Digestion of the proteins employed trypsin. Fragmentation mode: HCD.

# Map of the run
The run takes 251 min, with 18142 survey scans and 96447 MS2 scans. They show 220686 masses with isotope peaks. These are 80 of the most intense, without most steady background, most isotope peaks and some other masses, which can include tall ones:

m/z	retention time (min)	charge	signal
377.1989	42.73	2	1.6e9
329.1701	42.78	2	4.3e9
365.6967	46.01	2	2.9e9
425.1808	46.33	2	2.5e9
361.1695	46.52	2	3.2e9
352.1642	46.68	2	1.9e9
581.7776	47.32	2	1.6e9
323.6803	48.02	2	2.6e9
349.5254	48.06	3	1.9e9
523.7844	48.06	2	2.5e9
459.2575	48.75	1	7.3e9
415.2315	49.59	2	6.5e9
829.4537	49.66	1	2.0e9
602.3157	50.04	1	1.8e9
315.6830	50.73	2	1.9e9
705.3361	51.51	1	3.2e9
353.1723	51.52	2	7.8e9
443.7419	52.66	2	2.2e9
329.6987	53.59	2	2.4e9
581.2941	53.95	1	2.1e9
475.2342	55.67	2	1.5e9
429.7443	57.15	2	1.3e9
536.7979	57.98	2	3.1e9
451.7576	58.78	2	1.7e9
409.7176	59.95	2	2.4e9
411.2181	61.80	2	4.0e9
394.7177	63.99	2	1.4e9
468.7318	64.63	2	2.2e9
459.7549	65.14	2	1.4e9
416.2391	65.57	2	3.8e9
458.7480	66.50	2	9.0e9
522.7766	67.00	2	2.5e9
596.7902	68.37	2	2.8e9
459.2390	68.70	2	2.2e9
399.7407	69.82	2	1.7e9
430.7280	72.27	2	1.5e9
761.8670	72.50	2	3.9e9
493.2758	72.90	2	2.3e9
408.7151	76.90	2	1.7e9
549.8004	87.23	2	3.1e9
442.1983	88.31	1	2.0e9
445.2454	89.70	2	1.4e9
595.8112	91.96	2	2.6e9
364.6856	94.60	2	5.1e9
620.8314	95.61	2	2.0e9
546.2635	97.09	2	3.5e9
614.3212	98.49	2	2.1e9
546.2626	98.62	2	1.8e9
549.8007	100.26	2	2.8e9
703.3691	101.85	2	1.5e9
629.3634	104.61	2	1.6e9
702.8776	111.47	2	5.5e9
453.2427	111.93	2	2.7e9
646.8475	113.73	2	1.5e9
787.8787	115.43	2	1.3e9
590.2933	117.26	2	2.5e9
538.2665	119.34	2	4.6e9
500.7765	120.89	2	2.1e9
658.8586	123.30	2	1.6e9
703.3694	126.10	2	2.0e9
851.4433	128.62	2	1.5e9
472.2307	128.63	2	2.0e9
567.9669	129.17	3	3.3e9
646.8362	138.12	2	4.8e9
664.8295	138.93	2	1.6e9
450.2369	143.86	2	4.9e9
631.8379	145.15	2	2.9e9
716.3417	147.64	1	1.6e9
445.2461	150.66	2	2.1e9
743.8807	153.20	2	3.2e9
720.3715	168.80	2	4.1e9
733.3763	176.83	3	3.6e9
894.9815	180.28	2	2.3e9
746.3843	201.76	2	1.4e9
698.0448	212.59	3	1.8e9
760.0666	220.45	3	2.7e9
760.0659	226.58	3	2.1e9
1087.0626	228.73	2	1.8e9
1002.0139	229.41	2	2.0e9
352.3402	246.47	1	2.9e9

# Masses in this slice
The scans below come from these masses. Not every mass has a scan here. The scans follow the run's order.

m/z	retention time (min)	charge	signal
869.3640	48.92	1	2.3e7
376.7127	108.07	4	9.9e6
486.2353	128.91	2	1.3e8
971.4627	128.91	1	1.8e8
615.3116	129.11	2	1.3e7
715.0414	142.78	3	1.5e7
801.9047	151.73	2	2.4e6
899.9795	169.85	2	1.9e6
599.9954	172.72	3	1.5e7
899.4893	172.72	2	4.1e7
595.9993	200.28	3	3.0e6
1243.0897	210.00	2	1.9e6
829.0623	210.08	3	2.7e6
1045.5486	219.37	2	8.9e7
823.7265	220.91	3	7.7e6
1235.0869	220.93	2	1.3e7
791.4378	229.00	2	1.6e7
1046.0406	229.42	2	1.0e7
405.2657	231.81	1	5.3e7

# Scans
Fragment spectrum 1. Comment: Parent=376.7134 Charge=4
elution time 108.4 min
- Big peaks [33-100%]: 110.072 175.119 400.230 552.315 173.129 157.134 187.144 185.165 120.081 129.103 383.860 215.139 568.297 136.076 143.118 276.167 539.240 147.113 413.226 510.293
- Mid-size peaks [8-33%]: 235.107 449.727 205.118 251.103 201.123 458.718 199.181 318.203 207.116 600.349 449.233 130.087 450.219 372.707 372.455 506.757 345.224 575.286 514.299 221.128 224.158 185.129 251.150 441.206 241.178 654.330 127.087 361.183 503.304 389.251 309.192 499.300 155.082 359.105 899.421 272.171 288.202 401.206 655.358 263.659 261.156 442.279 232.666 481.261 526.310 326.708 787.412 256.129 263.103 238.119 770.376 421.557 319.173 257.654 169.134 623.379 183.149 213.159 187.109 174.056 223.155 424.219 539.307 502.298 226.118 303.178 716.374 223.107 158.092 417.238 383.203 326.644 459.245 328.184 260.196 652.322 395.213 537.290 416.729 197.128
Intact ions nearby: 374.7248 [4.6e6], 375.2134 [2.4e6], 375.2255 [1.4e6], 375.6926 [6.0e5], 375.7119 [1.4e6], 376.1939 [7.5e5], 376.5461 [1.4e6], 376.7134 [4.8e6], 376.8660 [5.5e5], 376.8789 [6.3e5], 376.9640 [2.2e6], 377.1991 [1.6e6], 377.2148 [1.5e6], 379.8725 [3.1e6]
Fragment annotation: 175.12 = y1+, 276.17 = y2+, 413.23 = y3+, 207.12 = y3++, 526.31 = y4+, 263.66 = y4++, 655.36 = y5+, 770.38 = y6+, 899.42 = y7+, 450.22 = y7++, 506.76 = y8++, 575.29 = y9++, 383.86 = y9+++, 421.56 = y10+++, 459.25 = y11+++, 158.09 = y1-NH3+, 395.21 = y3-H2O+, 319.17 = y5-H2O++, 441.21 = y7-H2O++, 169.13 = b3-H2O++, 416.73 = b7-NH3++, 372.46 = parent-NH3++++, 110.07 = H immonium, 372.71 = parent-NH3++++ isotope
Assignment: KLLHLEDELHTR
Posterior probability: 99%

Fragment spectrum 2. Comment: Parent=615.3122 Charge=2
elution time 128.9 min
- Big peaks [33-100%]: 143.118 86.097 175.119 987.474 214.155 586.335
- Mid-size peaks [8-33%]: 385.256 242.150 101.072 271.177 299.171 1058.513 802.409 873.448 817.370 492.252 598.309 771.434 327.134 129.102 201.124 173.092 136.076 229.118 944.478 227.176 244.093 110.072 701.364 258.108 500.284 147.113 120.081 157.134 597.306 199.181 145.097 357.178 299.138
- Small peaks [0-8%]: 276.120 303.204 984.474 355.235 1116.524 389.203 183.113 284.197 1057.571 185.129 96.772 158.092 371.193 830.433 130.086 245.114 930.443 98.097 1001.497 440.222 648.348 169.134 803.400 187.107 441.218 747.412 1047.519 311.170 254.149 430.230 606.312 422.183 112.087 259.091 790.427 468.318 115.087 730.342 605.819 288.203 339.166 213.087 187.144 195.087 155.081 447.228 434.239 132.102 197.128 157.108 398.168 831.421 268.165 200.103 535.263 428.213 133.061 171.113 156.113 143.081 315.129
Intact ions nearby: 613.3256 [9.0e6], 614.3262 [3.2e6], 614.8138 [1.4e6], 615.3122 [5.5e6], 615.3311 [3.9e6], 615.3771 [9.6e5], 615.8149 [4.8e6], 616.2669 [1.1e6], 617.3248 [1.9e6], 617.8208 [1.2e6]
Fragment annotation: 147.11 = y1+, 303.20 = y3+, 586.34 = y5+, 701.36 = y6+, 802.41 = y7+, 873.45 = y8+, 1001.50 = y9+, 1116.52 = y10+, 229.12 = b2+, 357.18 = b3+, 428.21 = b4+, 129.10 = y1-H2O+, 130.09 = y1-NH3+, 984.47 = y9-NH3+, 492.25 = y9-H2O++, 339.17 = b3-H2O+, 201.12 = a2+, 606.31 = parent-H2O++, 315.13 = int. DQA, 86.10 = L/I immonium, 101.07 = Q immonium
Assignment: LDQATDPWGVK
Posterior probability: 99%

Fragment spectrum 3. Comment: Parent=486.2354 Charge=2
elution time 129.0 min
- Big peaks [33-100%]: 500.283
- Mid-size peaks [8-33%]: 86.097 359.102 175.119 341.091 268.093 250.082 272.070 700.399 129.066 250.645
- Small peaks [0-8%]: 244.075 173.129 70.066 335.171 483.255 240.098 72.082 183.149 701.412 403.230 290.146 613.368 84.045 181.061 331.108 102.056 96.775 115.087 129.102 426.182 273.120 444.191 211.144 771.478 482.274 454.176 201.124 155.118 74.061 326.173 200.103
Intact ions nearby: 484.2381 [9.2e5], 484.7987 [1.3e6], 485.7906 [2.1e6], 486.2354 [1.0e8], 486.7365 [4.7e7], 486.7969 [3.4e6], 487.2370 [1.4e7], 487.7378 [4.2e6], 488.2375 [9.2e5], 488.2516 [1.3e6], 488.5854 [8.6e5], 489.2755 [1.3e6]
Fragment annotation: 175.12 = y1+, 290.15 = y2+, 403.23 = y3+, 500.28 = y4+, 250.65 = y4++, 613.37 = y5+, 700.40 = y6+, 272.07 = b2+, 359.10 = b3+, 273.12 = y2-NH3+, 482.27 = y4-H2O+, 483.26 = y4-NH3+, 341.09 = b3-H2O+, 454.18 = b4-H2O+, 84.05 = a1+, 244.08 = a2+, 331.11 = a3+, 173.13 = int. SL-CO, 183.15 = int. LP-CO, 201.12 = int. SL, 211.14 = int. LP, 326.17 = int. PLD, 70.07 = P immonium, 86.10 = L/I immonium
Assignment: [Gln->pyro-Glu]-QC[Carbamidomethyl]SLPLDR
Posterior probability: 99%

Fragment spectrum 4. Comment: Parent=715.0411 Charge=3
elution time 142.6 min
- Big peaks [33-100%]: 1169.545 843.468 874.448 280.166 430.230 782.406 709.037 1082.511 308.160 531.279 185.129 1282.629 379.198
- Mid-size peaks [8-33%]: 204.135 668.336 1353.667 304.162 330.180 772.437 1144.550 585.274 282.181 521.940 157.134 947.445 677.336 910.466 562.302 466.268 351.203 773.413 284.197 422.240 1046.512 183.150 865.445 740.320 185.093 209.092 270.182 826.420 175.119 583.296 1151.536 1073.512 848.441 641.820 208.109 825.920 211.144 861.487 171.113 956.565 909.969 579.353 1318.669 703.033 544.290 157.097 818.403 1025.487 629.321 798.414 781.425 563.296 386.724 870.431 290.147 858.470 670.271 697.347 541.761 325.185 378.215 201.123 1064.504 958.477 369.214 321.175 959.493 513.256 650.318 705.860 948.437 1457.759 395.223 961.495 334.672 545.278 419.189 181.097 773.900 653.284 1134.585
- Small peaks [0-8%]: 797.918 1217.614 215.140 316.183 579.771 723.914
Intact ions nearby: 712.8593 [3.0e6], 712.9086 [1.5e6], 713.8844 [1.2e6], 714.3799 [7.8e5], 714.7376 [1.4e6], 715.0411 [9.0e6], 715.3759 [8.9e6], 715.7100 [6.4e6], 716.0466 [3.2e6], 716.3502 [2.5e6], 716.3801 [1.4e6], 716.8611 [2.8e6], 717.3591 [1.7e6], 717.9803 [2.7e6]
Fragment annotation: no ion series assigned
Assignment: unknown

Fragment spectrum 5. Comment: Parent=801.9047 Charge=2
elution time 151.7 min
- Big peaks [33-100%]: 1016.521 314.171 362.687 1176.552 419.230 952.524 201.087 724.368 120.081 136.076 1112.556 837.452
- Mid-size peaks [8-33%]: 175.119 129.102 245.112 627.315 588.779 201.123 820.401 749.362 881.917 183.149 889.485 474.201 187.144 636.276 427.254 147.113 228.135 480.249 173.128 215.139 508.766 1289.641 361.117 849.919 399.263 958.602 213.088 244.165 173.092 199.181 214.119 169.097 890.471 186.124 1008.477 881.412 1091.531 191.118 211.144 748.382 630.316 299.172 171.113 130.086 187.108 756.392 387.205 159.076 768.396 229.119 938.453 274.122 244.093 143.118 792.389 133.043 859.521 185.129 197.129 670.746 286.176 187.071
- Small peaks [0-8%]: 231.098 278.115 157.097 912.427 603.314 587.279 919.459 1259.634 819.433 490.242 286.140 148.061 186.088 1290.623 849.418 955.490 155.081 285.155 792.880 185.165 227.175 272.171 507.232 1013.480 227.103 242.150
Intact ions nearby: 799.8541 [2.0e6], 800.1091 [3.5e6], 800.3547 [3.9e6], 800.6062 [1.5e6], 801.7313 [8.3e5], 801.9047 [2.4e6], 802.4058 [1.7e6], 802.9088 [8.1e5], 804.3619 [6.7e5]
Fragment annotation: 175.12 = y1+, 507.23 = y4+, 636.28 = y5+, 749.36 = y6+, 820.40 = y7+, 919.46 = y8+, 1016.52 = y9+, 508.77 = y9++, 1176.55 = y10+, 588.78 = y10++, 1289.64 = y11+, 201.09 = b2+, 314.17 = b3+, 427.25 = b4+, 587.28 = b5+, 952.52 = y9-CH4SO+, 1112.56 = y10-CH4SO+, 173.09 = a2+, 286.18 = a3+, 399.26 = a4+, 387.21 = int. LIC[Carbamidomethyl], 133.04 = C(cam) immonium
Assignment: AELIC[Carbamidomethyl]PVAIEQGM[Oxidation]R
Posterior probability: 99%

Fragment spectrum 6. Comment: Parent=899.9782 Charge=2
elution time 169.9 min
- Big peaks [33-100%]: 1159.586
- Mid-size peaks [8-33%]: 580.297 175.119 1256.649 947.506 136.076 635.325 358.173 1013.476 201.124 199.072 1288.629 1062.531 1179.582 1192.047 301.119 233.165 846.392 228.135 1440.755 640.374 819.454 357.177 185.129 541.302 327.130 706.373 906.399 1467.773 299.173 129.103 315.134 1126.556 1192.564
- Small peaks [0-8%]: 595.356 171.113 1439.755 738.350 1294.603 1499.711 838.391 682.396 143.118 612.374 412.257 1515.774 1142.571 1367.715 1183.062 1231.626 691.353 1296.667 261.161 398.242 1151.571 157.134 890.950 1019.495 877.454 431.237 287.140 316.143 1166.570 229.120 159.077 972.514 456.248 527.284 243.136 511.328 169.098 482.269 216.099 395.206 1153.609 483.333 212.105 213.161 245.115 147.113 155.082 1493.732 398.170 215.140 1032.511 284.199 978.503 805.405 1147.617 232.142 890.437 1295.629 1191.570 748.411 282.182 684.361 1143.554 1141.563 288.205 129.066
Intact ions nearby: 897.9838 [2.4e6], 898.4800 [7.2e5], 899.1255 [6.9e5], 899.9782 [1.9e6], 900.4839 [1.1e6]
Fragment annotation: 175.12 = y1+, 431.24 = y3+, 635.33 = y5+, 706.37 = y6+, 819.45 = y7+, 947.51 = y8+, 1062.53 = y9+, 1159.59 = y10+, 580.30 = y10++, 1288.63 = y11+, 1515.77 = y14+, 185.13 = b2+, 284.20 = b3+, 398.24 = b5+, 511.33 = b6+, 640.37 = b7+, 1142.57 = y10-NH3+, 1147.62 = b12-NH3+, 157.13 = a2+, 483.33 = a6+, 612.37 = a7+, 228.14 = int. AVG, 357.18 = int. N[Deamidated]QL
Assignment: LAVGGLEPN[Deamidated]QLAGFQQR
Posterior probability: 95%

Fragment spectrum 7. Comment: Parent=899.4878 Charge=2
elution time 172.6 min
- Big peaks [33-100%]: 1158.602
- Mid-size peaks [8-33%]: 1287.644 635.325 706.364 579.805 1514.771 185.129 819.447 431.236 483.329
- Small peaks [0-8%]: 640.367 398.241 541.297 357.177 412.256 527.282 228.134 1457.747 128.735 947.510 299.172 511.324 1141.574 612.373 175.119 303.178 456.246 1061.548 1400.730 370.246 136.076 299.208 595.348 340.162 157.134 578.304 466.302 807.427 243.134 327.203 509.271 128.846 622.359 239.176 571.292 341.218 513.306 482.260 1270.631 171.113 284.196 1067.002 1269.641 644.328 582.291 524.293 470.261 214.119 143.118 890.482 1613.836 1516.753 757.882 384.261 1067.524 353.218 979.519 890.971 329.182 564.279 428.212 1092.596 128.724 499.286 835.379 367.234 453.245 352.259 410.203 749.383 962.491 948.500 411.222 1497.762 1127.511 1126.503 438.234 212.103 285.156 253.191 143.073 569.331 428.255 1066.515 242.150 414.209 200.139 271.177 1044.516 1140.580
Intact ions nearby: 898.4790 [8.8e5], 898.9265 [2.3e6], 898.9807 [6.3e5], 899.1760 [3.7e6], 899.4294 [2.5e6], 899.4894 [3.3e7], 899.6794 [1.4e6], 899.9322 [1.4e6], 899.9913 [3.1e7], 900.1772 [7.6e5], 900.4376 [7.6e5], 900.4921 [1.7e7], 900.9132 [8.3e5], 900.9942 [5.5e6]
Relative to scan 6, this peptide measures about 0.98 Da lighter. Shared peaks include scan 6's b6+, b7+, y1+, y3+, y5+, y6+, y7+ and y8+. Moved by the same mass, divided by the ion's charge: scan 6's y9+ to 1061.55, y10+ to 1158.60, y10++ to 579.81, y11+ to 1287.64, y14+ to 1514.77.
Fragment annotation: 175.12 = y1+, 303.18 = y2+, 431.24 = y3+, 578.30 = y4+, 635.33 = y5+, 706.36 = y6+, 819.45 = y7+, 947.51 = y8+, 1061.55 = y9+, 1158.60 = y10+, 579.81 = y10++, 1287.64 = y11+, 644.33 = y11++, 1400.73 = y12+, 1457.75 = y13+, 1514.77 = y14+, 757.88 = y14++, 1613.84 = y15+, 807.43 = y15++, 185.13 = b2+, 284.20 = b3+, 341.22 = b4+, 398.24 = b5+, 511.32 = b6+, 640.37 = b7+, 979.52 = b10+, 1092.60 = b11+, 414.21 = y3-NH3+, 1044.52 = y9-NH3+, 1141.57 = y10-NH3+, 571.29 = y10-NH3++, 1269.64 = y11-H2O+, 749.38 = y14-NH3++, 622.36 = b7-H2O+, 962.49 = b10-NH3+, 157.13 = a2+, 370.25 = a5+, 483.33 = a6+, 612.37 = a7+, 890.48 = parent-H2O++, 890.97 = parent-NH3++, 143.12 = int. AV-CO, 171.11 = int. AV, 212.10 = int. PN, 214.12 = int. VGG, 228.13 = int. AVG, 242.15 = int. QL, 243.13 = int. LE, 285.16 = int. AVGG, 327.20 = int. VGGL, 340.16 = int. PNQ, 357.18 = int. GGLE, 453.25 = int. PNQL
Assignment: LAVGGLEPNQLAGFQQR
Posterior probability: 99%

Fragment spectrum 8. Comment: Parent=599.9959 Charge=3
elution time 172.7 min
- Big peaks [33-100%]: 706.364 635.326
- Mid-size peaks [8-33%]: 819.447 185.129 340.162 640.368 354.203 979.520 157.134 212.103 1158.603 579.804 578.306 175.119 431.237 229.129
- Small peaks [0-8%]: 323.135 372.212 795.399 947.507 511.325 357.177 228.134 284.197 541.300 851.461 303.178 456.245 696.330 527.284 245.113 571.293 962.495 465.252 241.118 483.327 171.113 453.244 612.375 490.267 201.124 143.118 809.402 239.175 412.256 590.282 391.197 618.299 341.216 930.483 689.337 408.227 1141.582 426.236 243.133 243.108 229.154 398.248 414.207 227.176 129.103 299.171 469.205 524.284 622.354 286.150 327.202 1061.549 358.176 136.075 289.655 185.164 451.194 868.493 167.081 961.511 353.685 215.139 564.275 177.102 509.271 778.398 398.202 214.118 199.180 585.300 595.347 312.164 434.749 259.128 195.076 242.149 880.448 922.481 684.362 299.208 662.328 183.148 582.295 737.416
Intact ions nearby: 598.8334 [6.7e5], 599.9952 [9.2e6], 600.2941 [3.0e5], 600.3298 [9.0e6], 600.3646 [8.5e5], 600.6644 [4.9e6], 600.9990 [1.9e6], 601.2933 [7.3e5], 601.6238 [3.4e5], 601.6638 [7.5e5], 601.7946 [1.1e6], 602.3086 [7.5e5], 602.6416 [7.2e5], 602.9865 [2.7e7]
Same neutral mass as scan 7, at another charge and at about the same time. Shared peaks include scan 7's y4+, y5+, y6+, y7+, y8+, y9+, y10+ and y10++.
Fragment annotation: 175.12 = y1+, 303.18 = y2+, 431.24 = y3+, 578.31 = y4+, 289.66 = y4++, 635.33 = y5+, 706.36 = y6+, 353.69 = y6++, 819.45 = y7+, 947.51 = y8+, 1061.55 = y9+, 1158.60 = y10+, 579.80 = y10++, 185.13 = b2+, 284.20 = b3+, 341.22 = b4+, 511.33 = b6+, 640.37 = b7+, 737.42 = b8+, 851.46 = b9+, 979.52 = b10+, 286.15 = y2-NH3+, 414.21 = y3-NH3+, 618.30 = y5-NH3+, 689.34 = y6-NH3+, 930.48 = y8-NH3+, 1141.58 = y10-NH3+, 571.29 = y10-NH3++, 622.35 = b7-H2O+, 961.51 = b10-H2O+, 962.50 = b10-NH3+, 157.13 = a2+, 483.33 = a6+, 612.38 = a7+, 143.12 = int. AV-CO, 171.11 = int. AV, 212.10 = int. PN, 214.12 = int. VGG, 215.14 = int. LE-CO, 228.13 = int. AVG, 242.15 = int. QL, 243.11 = int. NQ, 243.13 = int. LE, 327.20 = int. VGGL, 340.16 = int. PNQ, 357.18 = int. GGLE, 453.24 = int. PNQL, 469.21 = int. EPNQ, 524.28 = int. PNQLA
Assignment: LAVGGLEPNQLAGFQQR
Posterior probability: 99%

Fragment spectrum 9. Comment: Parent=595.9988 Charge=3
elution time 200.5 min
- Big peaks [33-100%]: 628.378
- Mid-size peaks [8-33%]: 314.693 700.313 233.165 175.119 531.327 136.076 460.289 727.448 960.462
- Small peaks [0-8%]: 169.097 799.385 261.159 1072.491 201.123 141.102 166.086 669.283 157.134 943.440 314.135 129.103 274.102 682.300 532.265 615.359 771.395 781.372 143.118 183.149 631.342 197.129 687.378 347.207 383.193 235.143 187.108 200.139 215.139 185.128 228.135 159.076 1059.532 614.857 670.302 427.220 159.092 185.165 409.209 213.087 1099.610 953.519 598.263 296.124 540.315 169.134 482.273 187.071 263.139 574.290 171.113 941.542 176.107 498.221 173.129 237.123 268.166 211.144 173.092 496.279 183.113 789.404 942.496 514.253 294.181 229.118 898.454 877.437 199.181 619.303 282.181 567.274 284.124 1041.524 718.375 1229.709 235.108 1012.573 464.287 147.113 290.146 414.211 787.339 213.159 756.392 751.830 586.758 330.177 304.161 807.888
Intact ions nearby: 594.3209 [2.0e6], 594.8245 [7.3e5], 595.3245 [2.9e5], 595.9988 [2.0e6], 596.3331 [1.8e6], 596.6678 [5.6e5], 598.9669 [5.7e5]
Fragment annotation: 175.12 = y1+, 347.21 = y3+, 460.29 = y4+, 531.33 = y5+, 628.38 = y6+, 314.69 = y6++, 727.45 = y7+, 941.54 = y9+, 1012.57 = y10+, 1099.61 = y11+, 261.16 = b2+, 574.29 = b5+, 687.38 = b6+, 960.46 = b9+, 1059.53 = b10+, 330.18 = y3-NH3+, 756.39 = b7-H2O+, 1041.52 = b10-H2O+, 233.17 = a2+, 141.10 = int. PA-CO, 157.13 = int. AL-CO, 159.08 = int. SA, 169.10 = int. PA, 169.13 = int. VP-CO, 173.09 = int. TA, 173.13 = int. LS-CO, 183.11 = int. LS-H2O, 185.13 = int. AL, 187.07 = int. AD, 197.13 = int. VP, 201.12 = int. LS, 213.09 = int. PD, 215.14 = int. TL, 268.17 = int. VPA, 274.10 = int. SAD, 282.18 = int. PAL, 296.12 = int. PDT-H2O, 314.14 = int. PDT, 427.22 = int. PDTL, 514.25 = int. PDTLS
Assignment: IFPDTLSADVVPALTAR
Posterior probability: 99%

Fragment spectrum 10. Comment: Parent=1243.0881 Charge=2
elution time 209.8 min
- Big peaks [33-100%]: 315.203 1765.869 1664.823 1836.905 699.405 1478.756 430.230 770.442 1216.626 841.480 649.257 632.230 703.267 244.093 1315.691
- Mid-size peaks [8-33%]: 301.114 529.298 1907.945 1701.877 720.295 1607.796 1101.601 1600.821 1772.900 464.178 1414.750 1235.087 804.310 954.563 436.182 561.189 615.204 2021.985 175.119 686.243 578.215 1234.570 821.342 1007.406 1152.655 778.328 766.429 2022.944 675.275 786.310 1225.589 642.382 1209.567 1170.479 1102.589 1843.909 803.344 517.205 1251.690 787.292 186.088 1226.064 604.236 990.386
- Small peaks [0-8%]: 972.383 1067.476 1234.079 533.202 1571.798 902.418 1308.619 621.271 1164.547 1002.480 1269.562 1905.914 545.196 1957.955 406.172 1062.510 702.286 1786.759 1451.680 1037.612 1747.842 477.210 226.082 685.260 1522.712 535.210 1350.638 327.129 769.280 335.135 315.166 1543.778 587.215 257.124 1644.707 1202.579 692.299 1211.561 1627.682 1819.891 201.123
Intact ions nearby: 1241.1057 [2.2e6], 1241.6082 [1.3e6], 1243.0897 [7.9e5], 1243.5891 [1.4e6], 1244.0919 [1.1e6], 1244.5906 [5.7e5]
Fragment annotation: 315.20 = y3+, 430.23 = y4+, 529.30 = y5+, 642.38 = y6+, 699.41 = y7+, 770.44 = y8+, 841.48 = y9+, 954.56 = y10+, 1101.60 = y11+, 1216.63 = y12+, 1315.69 = y13+, 1478.76 = y14+, 1607.80 = y15+, 1664.82 = y16+, 1765.87 = y17+, 1836.91 = y18+, 1907.95 = y19+, 2021.99 = y20+, 244.09 = b2+, 301.11 = b3+, 464.18 = b4+, 578.22 = b5+, 649.26 = b6+, 720.30 = b7+, 821.34 = b8+, 1007.41 = b10+, 1170.48 = b11+, 1786.76 = b17+, 201.12 = y2-NH3+, 1251.69 = y13-CH4SO+, 1414.75 = y14-CH4SO+, 1600.82 = y16-CH4SO+, 1701.88 = y17-CH4SO+, 1772.90 = y18-CH4SO+, 1819.89 = y18-NH3+, 226.08 = b2-H2O+, 561.19 = b5-NH3+, 632.23 = b6-NH3+, 702.29 = b7-H2O+, 703.27 = b7-NH3+, 804.31 = b8-NH3+, 990.39 = b10-NH3+, 436.18 = a4+, 692.30 = a7+, 1234.08 = parent-H2O++, 1234.57 = parent-NH3++, 186.09 = int. NA, 257.12 = int. NAA, 335.14 = int. GYN, 406.17 = int. GYNA
Assignment: NEGYNAATGEYVDM[Oxidation]LAAGIVDPAK
Posterior probability: 99%

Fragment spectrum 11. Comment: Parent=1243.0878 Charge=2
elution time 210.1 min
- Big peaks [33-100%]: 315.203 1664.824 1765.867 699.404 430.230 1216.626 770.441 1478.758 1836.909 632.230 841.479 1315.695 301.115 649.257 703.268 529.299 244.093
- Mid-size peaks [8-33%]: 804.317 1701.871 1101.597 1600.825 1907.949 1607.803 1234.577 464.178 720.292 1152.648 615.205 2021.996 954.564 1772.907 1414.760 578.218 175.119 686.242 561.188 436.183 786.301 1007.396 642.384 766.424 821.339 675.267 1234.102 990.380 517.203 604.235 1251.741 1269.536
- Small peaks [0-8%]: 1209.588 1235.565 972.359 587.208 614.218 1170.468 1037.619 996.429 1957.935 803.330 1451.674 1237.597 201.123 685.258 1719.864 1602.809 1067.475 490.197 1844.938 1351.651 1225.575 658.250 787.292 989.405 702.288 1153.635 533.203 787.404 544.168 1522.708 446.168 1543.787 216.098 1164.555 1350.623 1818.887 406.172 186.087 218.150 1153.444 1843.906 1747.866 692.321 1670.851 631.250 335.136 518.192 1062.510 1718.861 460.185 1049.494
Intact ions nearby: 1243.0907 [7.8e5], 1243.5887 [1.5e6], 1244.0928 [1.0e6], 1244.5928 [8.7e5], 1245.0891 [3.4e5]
The same precursor as scan 10 and at about the same time. The peaks in common include scan 10's y13+, y14+, y15+, y16+, y17+, y18+, y19+ and y20+.
Fragment annotation: 218.15 = y2+, 315.20 = y3+, 430.23 = y4+, 529.30 = y5+, 642.38 = y6+, 699.40 = y7+, 770.44 = y8+, 841.48 = y9+, 954.56 = y10+, 1101.60 = y11+, 1216.63 = y12+, 1315.70 = y13+, 1478.76 = y14+, 1607.80 = y15+, 1664.82 = y16+, 1765.87 = y17+, 1836.91 = y18+, 1907.95 = y19+, 2022.00 = y20+, 244.09 = b2+, 301.12 = b3+, 464.18 = b4+, 578.22 = b5+, 649.26 = b6+, 720.29 = b7+, 821.34 = b8+, 1170.47 = b11+, 1269.54 = b12+, 201.12 = y2-NH3+, 1414.76 = y14-CH4SO+, 1600.83 = y16-CH4SO+, 1701.87 = y17-CH4SO+, 1747.87 = y17-H2O+, 1772.91 = y18-CH4SO+, 1818.89 = y18-H2O+, 446.17 = b4-H2O+, 631.25 = b6-H2O+, 632.23 = b6-NH3+, 702.29 = b7-H2O+, 703.27 = b7-NH3+, 803.33 = b8-H2O+, 804.32 = b8-NH3+, 989.41 = b10-H2O+, 990.38 = b10-NH3+, 1153.44 = b11-NH3+, 216.10 = a2+, 436.18 = a4+, 1234.58 = parent-NH3++, 186.09 = int. NA, 335.14 = int. GYN, 406.17 = int. GYNA
Assignment: NEGYNAATGEYVDM[Oxidation]LAAGIVDPAK
Posterior probability: 99%

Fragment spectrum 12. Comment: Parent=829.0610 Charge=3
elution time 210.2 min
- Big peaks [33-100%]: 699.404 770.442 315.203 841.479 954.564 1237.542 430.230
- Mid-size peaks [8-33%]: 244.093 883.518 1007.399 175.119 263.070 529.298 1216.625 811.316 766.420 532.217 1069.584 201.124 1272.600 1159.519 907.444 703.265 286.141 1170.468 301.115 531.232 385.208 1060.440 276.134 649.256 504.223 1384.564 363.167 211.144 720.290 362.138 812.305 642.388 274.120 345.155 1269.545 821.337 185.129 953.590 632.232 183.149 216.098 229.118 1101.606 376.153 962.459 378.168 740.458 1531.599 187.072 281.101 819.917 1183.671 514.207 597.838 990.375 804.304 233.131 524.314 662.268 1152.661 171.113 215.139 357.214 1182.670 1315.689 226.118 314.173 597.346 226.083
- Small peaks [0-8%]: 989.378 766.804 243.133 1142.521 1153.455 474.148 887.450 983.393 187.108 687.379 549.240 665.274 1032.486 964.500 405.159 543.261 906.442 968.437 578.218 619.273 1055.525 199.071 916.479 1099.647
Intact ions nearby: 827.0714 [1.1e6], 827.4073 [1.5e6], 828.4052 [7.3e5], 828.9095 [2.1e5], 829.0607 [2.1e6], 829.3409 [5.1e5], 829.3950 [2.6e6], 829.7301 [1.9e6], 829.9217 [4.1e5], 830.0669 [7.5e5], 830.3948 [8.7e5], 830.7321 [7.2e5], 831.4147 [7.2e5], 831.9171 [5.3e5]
Same neutral mass as scan 11, in a different charge state and at about the same time. Recurring here: scan 11's y6+, y7+, y8+, y9+, y10+, y11+, y12+ and y13+.
Fragment annotation: 315.20 = y3+, 430.23 = y4+, 529.30 = y5+, 642.39 = y6+, 699.40 = y7+, 770.44 = y8+, 841.48 = y9+, 954.56 = y10+, 1101.61 = y11+, 1216.63 = y12+, 1315.69 = y13+, 244.09 = b2+, 301.12 = b3+, 578.22 = b5+, 649.26 = b6+, 720.29 = b7+, 821.34 = b8+, 1007.40 = b10+, 1170.47 = b11+, 1269.55 = b12+, 1384.56 = b13+, 1531.60 = b14+, 201.12 = y2-NH3+, 226.08 = b2-H2O+, 632.23 = b6-NH3+, 703.27 = b7-NH3+, 990.38 = b10-NH3+, 1153.46 = b11-NH3+, 216.10 = a2+, 171.11 = int. GI, 185.13 = int. LA, 187.07 = int. EG, 263.07 = int. DM[Oxidation], 362.14 = int. VDM[Oxidation], 376.15 = int. DM[Oxidation]L, 378.17 = int. YVD, 385.21 = int. GIVD
Assignment: NEGYNAATGEYVDM[Oxidation]LAAGIVDPAK
Posterior probability: 99%

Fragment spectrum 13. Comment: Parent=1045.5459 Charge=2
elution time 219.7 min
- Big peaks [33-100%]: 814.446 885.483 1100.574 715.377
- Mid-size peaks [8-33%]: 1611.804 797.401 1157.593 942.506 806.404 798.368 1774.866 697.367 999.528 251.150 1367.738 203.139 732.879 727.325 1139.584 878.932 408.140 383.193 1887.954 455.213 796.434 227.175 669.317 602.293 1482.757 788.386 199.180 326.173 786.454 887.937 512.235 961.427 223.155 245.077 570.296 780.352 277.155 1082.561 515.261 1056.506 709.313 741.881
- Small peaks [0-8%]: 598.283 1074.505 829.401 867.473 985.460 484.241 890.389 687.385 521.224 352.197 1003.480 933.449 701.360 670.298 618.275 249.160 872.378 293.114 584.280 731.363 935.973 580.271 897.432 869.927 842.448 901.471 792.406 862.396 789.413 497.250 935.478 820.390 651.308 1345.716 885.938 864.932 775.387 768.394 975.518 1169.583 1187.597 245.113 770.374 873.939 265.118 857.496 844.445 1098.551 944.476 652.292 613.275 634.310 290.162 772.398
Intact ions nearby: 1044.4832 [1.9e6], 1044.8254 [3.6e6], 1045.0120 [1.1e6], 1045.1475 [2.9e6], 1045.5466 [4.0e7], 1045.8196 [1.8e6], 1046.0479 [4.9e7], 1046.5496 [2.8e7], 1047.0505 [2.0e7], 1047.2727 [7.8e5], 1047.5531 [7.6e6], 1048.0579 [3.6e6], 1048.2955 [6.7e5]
Fragment annotation: 203.14 = y2+, 251.15 = b2+, 352.20 = b3+, 515.26 = b4+, 602.29 = b5+, 715.38 = b6+, 814.45 = b7+, 885.48 = b8+, 942.51 = b9+, 999.53 = b10+, 1100.57 = b11+, 1157.59 = b12+, 1367.74 = b14+, 1482.76 = b15+, 741.88 = b15++, 1611.80 = b16+, 806.40 = b16++, 1774.87 = b17+, 887.94 = b17++, 1887.95 = b18+, 944.48 = b18++, 1187.60 = y12-H2O+, 497.25 = b4-H2O+, 584.28 = b5-H2O+, 697.37 = b6-H2O+, 796.43 = b7-H2O+, 867.47 = b8-H2O+, 1082.56 = b11-H2O+, 1139.58 = b12-H2O+, 570.30 = b12-H2O++, 732.88 = b15-H2O++, 797.40 = b16-H2O++, 878.93 = b17-H2O++, 935.48 = b18-H2O++, 223.16 = a2+, 687.39 = a6+, 786.45 = a7+, 199.18 = int. LI-CO, 227.18 = int. LI, 245.08 = int. DE, 249.16 = int. YL-CO, 265.12 = int. TY, 277.16 = int. YL, 293.11 = int. EY, 326.17 = int. PLD, 383.19 = int. GPLD, 408.14 = int. DEY, 455.21 = int. PLDE, 521.22 = int. LDEY, 618.28 = int. PLDEY, 731.36 = int. PLDEYL, 935.97 = b18-H2O++ isotope
Assignment: HITYSLVAGGTGPLDEYLIA
Posterior probability: 99%

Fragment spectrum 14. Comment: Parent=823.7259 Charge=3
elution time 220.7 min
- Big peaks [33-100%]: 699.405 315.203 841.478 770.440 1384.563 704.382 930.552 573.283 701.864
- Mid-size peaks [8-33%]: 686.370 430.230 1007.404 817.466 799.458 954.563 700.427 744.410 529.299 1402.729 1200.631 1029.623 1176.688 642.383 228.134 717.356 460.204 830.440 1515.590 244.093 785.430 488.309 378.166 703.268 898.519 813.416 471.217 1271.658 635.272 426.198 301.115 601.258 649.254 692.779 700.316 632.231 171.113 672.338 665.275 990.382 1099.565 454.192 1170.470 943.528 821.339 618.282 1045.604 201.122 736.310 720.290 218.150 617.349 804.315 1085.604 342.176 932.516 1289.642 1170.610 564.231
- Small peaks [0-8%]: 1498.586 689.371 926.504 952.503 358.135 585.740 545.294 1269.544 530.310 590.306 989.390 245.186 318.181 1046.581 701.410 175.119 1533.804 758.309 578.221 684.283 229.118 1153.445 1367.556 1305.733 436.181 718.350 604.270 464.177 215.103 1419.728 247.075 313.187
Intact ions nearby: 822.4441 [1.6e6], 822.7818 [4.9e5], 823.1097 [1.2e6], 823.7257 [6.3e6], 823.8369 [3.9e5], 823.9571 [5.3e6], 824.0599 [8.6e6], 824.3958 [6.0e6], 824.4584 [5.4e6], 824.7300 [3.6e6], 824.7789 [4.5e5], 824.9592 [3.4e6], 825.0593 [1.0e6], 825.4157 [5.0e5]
Compared with scan 11, this peptide measures about 16.01 Da lighter. Recurring here: scan 11's y3+, y4+, y5+, y6+, y7+, y8+, y9+ and y10+. Shifted by that mass: scan 11's y11+ to 1085.60, y12+ to 1200.63.
Fragment annotation: 218.15 = y2+, 315.20 = y3+, 430.23 = y4+, 529.30 = y5+, 642.38 = y6+, 699.41 = y7+, 770.44 = y8+, 841.48 = y9+, 954.56 = y10+, 1085.60 = y11+, 1200.63 = y12+, 244.09 = b2+, 301.12 = b3+, 464.18 = b4+, 578.22 = b5+, 649.25 = b6+, 720.29 = b7+, 821.34 = b8+, 1007.40 = b10+, 1170.47 = b11+, 1269.54 = b12+, 1384.56 = b13+, 201.12 = y2-NH3+, 632.23 = b6-NH3+, 703.27 = b7-NH3+, 804.32 = b8-NH3+, 989.39 = b10-H2O+, 990.38 = b10-NH3+, 1153.45 = b11-NH3+, 1498.59 = b14-NH3+, 436.18 = a4+, 171.11 = int. GI, 215.10 = int. VD, 247.08 = int. DM, 313.19 = int. LAAG, 378.17 = int. YVD
Assignment: NEGYNAATGEYVDMLAAGIVDPAK
Posterior probability: 99%

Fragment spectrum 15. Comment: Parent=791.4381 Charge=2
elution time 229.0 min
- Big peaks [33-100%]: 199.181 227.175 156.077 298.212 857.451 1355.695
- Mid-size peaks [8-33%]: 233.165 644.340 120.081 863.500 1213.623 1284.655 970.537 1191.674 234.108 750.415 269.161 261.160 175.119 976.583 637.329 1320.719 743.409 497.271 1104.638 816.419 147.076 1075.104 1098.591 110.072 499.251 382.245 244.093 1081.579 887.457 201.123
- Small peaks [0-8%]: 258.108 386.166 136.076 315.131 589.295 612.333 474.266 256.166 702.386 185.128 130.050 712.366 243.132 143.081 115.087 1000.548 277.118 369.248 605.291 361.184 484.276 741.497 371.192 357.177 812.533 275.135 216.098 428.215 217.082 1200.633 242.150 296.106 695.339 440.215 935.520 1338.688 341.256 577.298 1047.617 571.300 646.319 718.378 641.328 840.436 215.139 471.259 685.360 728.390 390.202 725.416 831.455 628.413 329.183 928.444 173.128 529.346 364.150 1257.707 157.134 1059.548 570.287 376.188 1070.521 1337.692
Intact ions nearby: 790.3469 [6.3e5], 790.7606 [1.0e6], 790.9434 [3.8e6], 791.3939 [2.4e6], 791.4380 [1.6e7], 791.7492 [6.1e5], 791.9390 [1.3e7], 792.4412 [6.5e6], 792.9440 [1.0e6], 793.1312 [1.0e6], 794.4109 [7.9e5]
Fragment annotation: 156.08 = y1+, 269.16 = y2+, 382.25 = y3+, 497.27 = y4+, 644.34 = y5+, 743.41 = y6+, 857.45 = y7+, 970.54 = y8+, 1098.59 = y9+, 1213.62 = y10+, 1284.66 = y11+, 1355.70 = y12+, 227.18 = b2+, 298.21 = b3+, 369.25 = b4+, 484.28 = b5+, 612.33 = b6+, 725.42 = b7+, 1200.63 = b11+, 1337.69 = y12-H2O+, 199.18 = a2+, 341.26 = a4+, 115.09 = int. AA-CO, 143.08 = int. AA, 157.13 = int. IA-CO, 185.13 = int. IA, 216.10 = int. DQ-CO, 242.15 = int. QL, 244.09 = int. DQ, 256.17 = int. IAA, 258.11 = int. AAD, 315.13 = int. ADQ, 357.18 = int. DQL, 361.18 = int. NVF, 371.19 = int. IAAD, 376.19 = int. FDL, 386.17 = int. AADQ, 428.22 = int. ADQL, 110.07 = H immonium, 120.08 = F immonium, 1338.69 = y12-H2O+ isotope
Assignment: LIAADQLNVFDLLH
Posterior probability: 99%

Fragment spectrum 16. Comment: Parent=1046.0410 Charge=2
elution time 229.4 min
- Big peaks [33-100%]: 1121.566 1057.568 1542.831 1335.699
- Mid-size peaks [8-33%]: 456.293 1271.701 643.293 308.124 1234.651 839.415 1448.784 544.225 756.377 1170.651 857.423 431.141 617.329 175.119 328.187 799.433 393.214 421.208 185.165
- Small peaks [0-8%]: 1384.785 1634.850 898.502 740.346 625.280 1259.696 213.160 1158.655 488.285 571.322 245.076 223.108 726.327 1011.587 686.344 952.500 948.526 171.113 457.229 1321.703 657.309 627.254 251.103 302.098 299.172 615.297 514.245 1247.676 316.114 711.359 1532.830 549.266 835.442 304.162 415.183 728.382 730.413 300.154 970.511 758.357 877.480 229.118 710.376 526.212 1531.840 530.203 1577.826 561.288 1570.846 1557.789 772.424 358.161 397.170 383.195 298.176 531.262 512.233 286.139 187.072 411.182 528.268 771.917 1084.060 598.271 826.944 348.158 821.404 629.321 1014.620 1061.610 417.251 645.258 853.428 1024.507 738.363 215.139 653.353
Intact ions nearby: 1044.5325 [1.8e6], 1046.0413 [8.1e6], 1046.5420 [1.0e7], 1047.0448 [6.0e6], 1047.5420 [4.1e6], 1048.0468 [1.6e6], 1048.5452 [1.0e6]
Fragment annotation: 175.12 = y1+, 304.16 = y2+, 488.29 = y4+, 617.33 = y5+, 730.41 = y6+, 877.48 = y7+, 1024.51 = y8+, 1121.57 = y9+, 561.29 = y9++, 1234.65 = y10+, 1335.70 = y11+, 1448.78 = y12+, 1577.83 = y13+, 1634.85 = y14+, 213.16 = b2+, 328.19 = b3+, 457.23 = b4+, 643.29 = b6+, 756.38 = b7+, 857.42 = b8+, 970.51 = b9+, 1057.57 = y9-CH4SO+, 1170.65 = y10-CH4SO+, 1271.70 = y11-CH4SO+, 1384.79 = y12-CH4SO+, 1570.85 = y14-CH4SO+, 625.28 = b6-H2O+, 738.36 = b7-H2O+, 839.42 = b8-H2O+, 952.50 = b9-H2O+, 185.17 = a2+, 615.30 = a6+, 728.38 = a7+, 187.07 = int. EG, 215.14 = int. IT, 229.12 = int. LD, 245.08 = int. DE, 300.15 = int. GEI, 302.10 = int. DEG, 316.11 = int. EGE, 358.16 = int. LDE, 415.18 = int. LDEG, 431.14 = int. DEGE
Assignment: VLDEGEITLPM[Oxidation]FIEAIER
Posterior probability: 99%

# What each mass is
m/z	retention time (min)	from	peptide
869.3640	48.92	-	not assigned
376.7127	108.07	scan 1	KLLHLEDELHTR
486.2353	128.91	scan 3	[Gln->pyro-Glu]-QC[Carbamidomethyl]SLPLDR
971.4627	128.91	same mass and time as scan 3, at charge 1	[Gln->pyro-Glu]-QC[Carbamidomethyl]SLPLDR
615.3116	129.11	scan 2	LDQATDPWGVK
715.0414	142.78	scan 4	not assigned
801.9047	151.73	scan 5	AELIC[Carbamidomethyl]PVAIEQGM[Oxidation]R
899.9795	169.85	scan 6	LAVGGLEPN[Deamidated]QLAGFQQR
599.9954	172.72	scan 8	LAVGGLEPNQLAGFQQR
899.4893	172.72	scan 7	LAVGGLEPNQLAGFQQR
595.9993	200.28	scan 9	IFPDTLSADVVPALTAR
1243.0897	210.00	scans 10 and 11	NEGYNAATGEYVDM[Oxidation]LAAGIVDPAK
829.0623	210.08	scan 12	NEGYNAATGEYVDM[Oxidation]LAAGIVDPAK
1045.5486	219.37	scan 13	HITYSLVAGGTGPLDEYLIA
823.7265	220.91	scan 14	NEGYNAATGEYVDMLAAGIVDPAK
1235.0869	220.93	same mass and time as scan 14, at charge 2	NEGYNAATGEYVDMLAAGIVDPAK
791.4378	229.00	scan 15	LIAADQLNVFDLLH
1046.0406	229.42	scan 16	VLDEGEITLPM[Oxidation]FIEAIER
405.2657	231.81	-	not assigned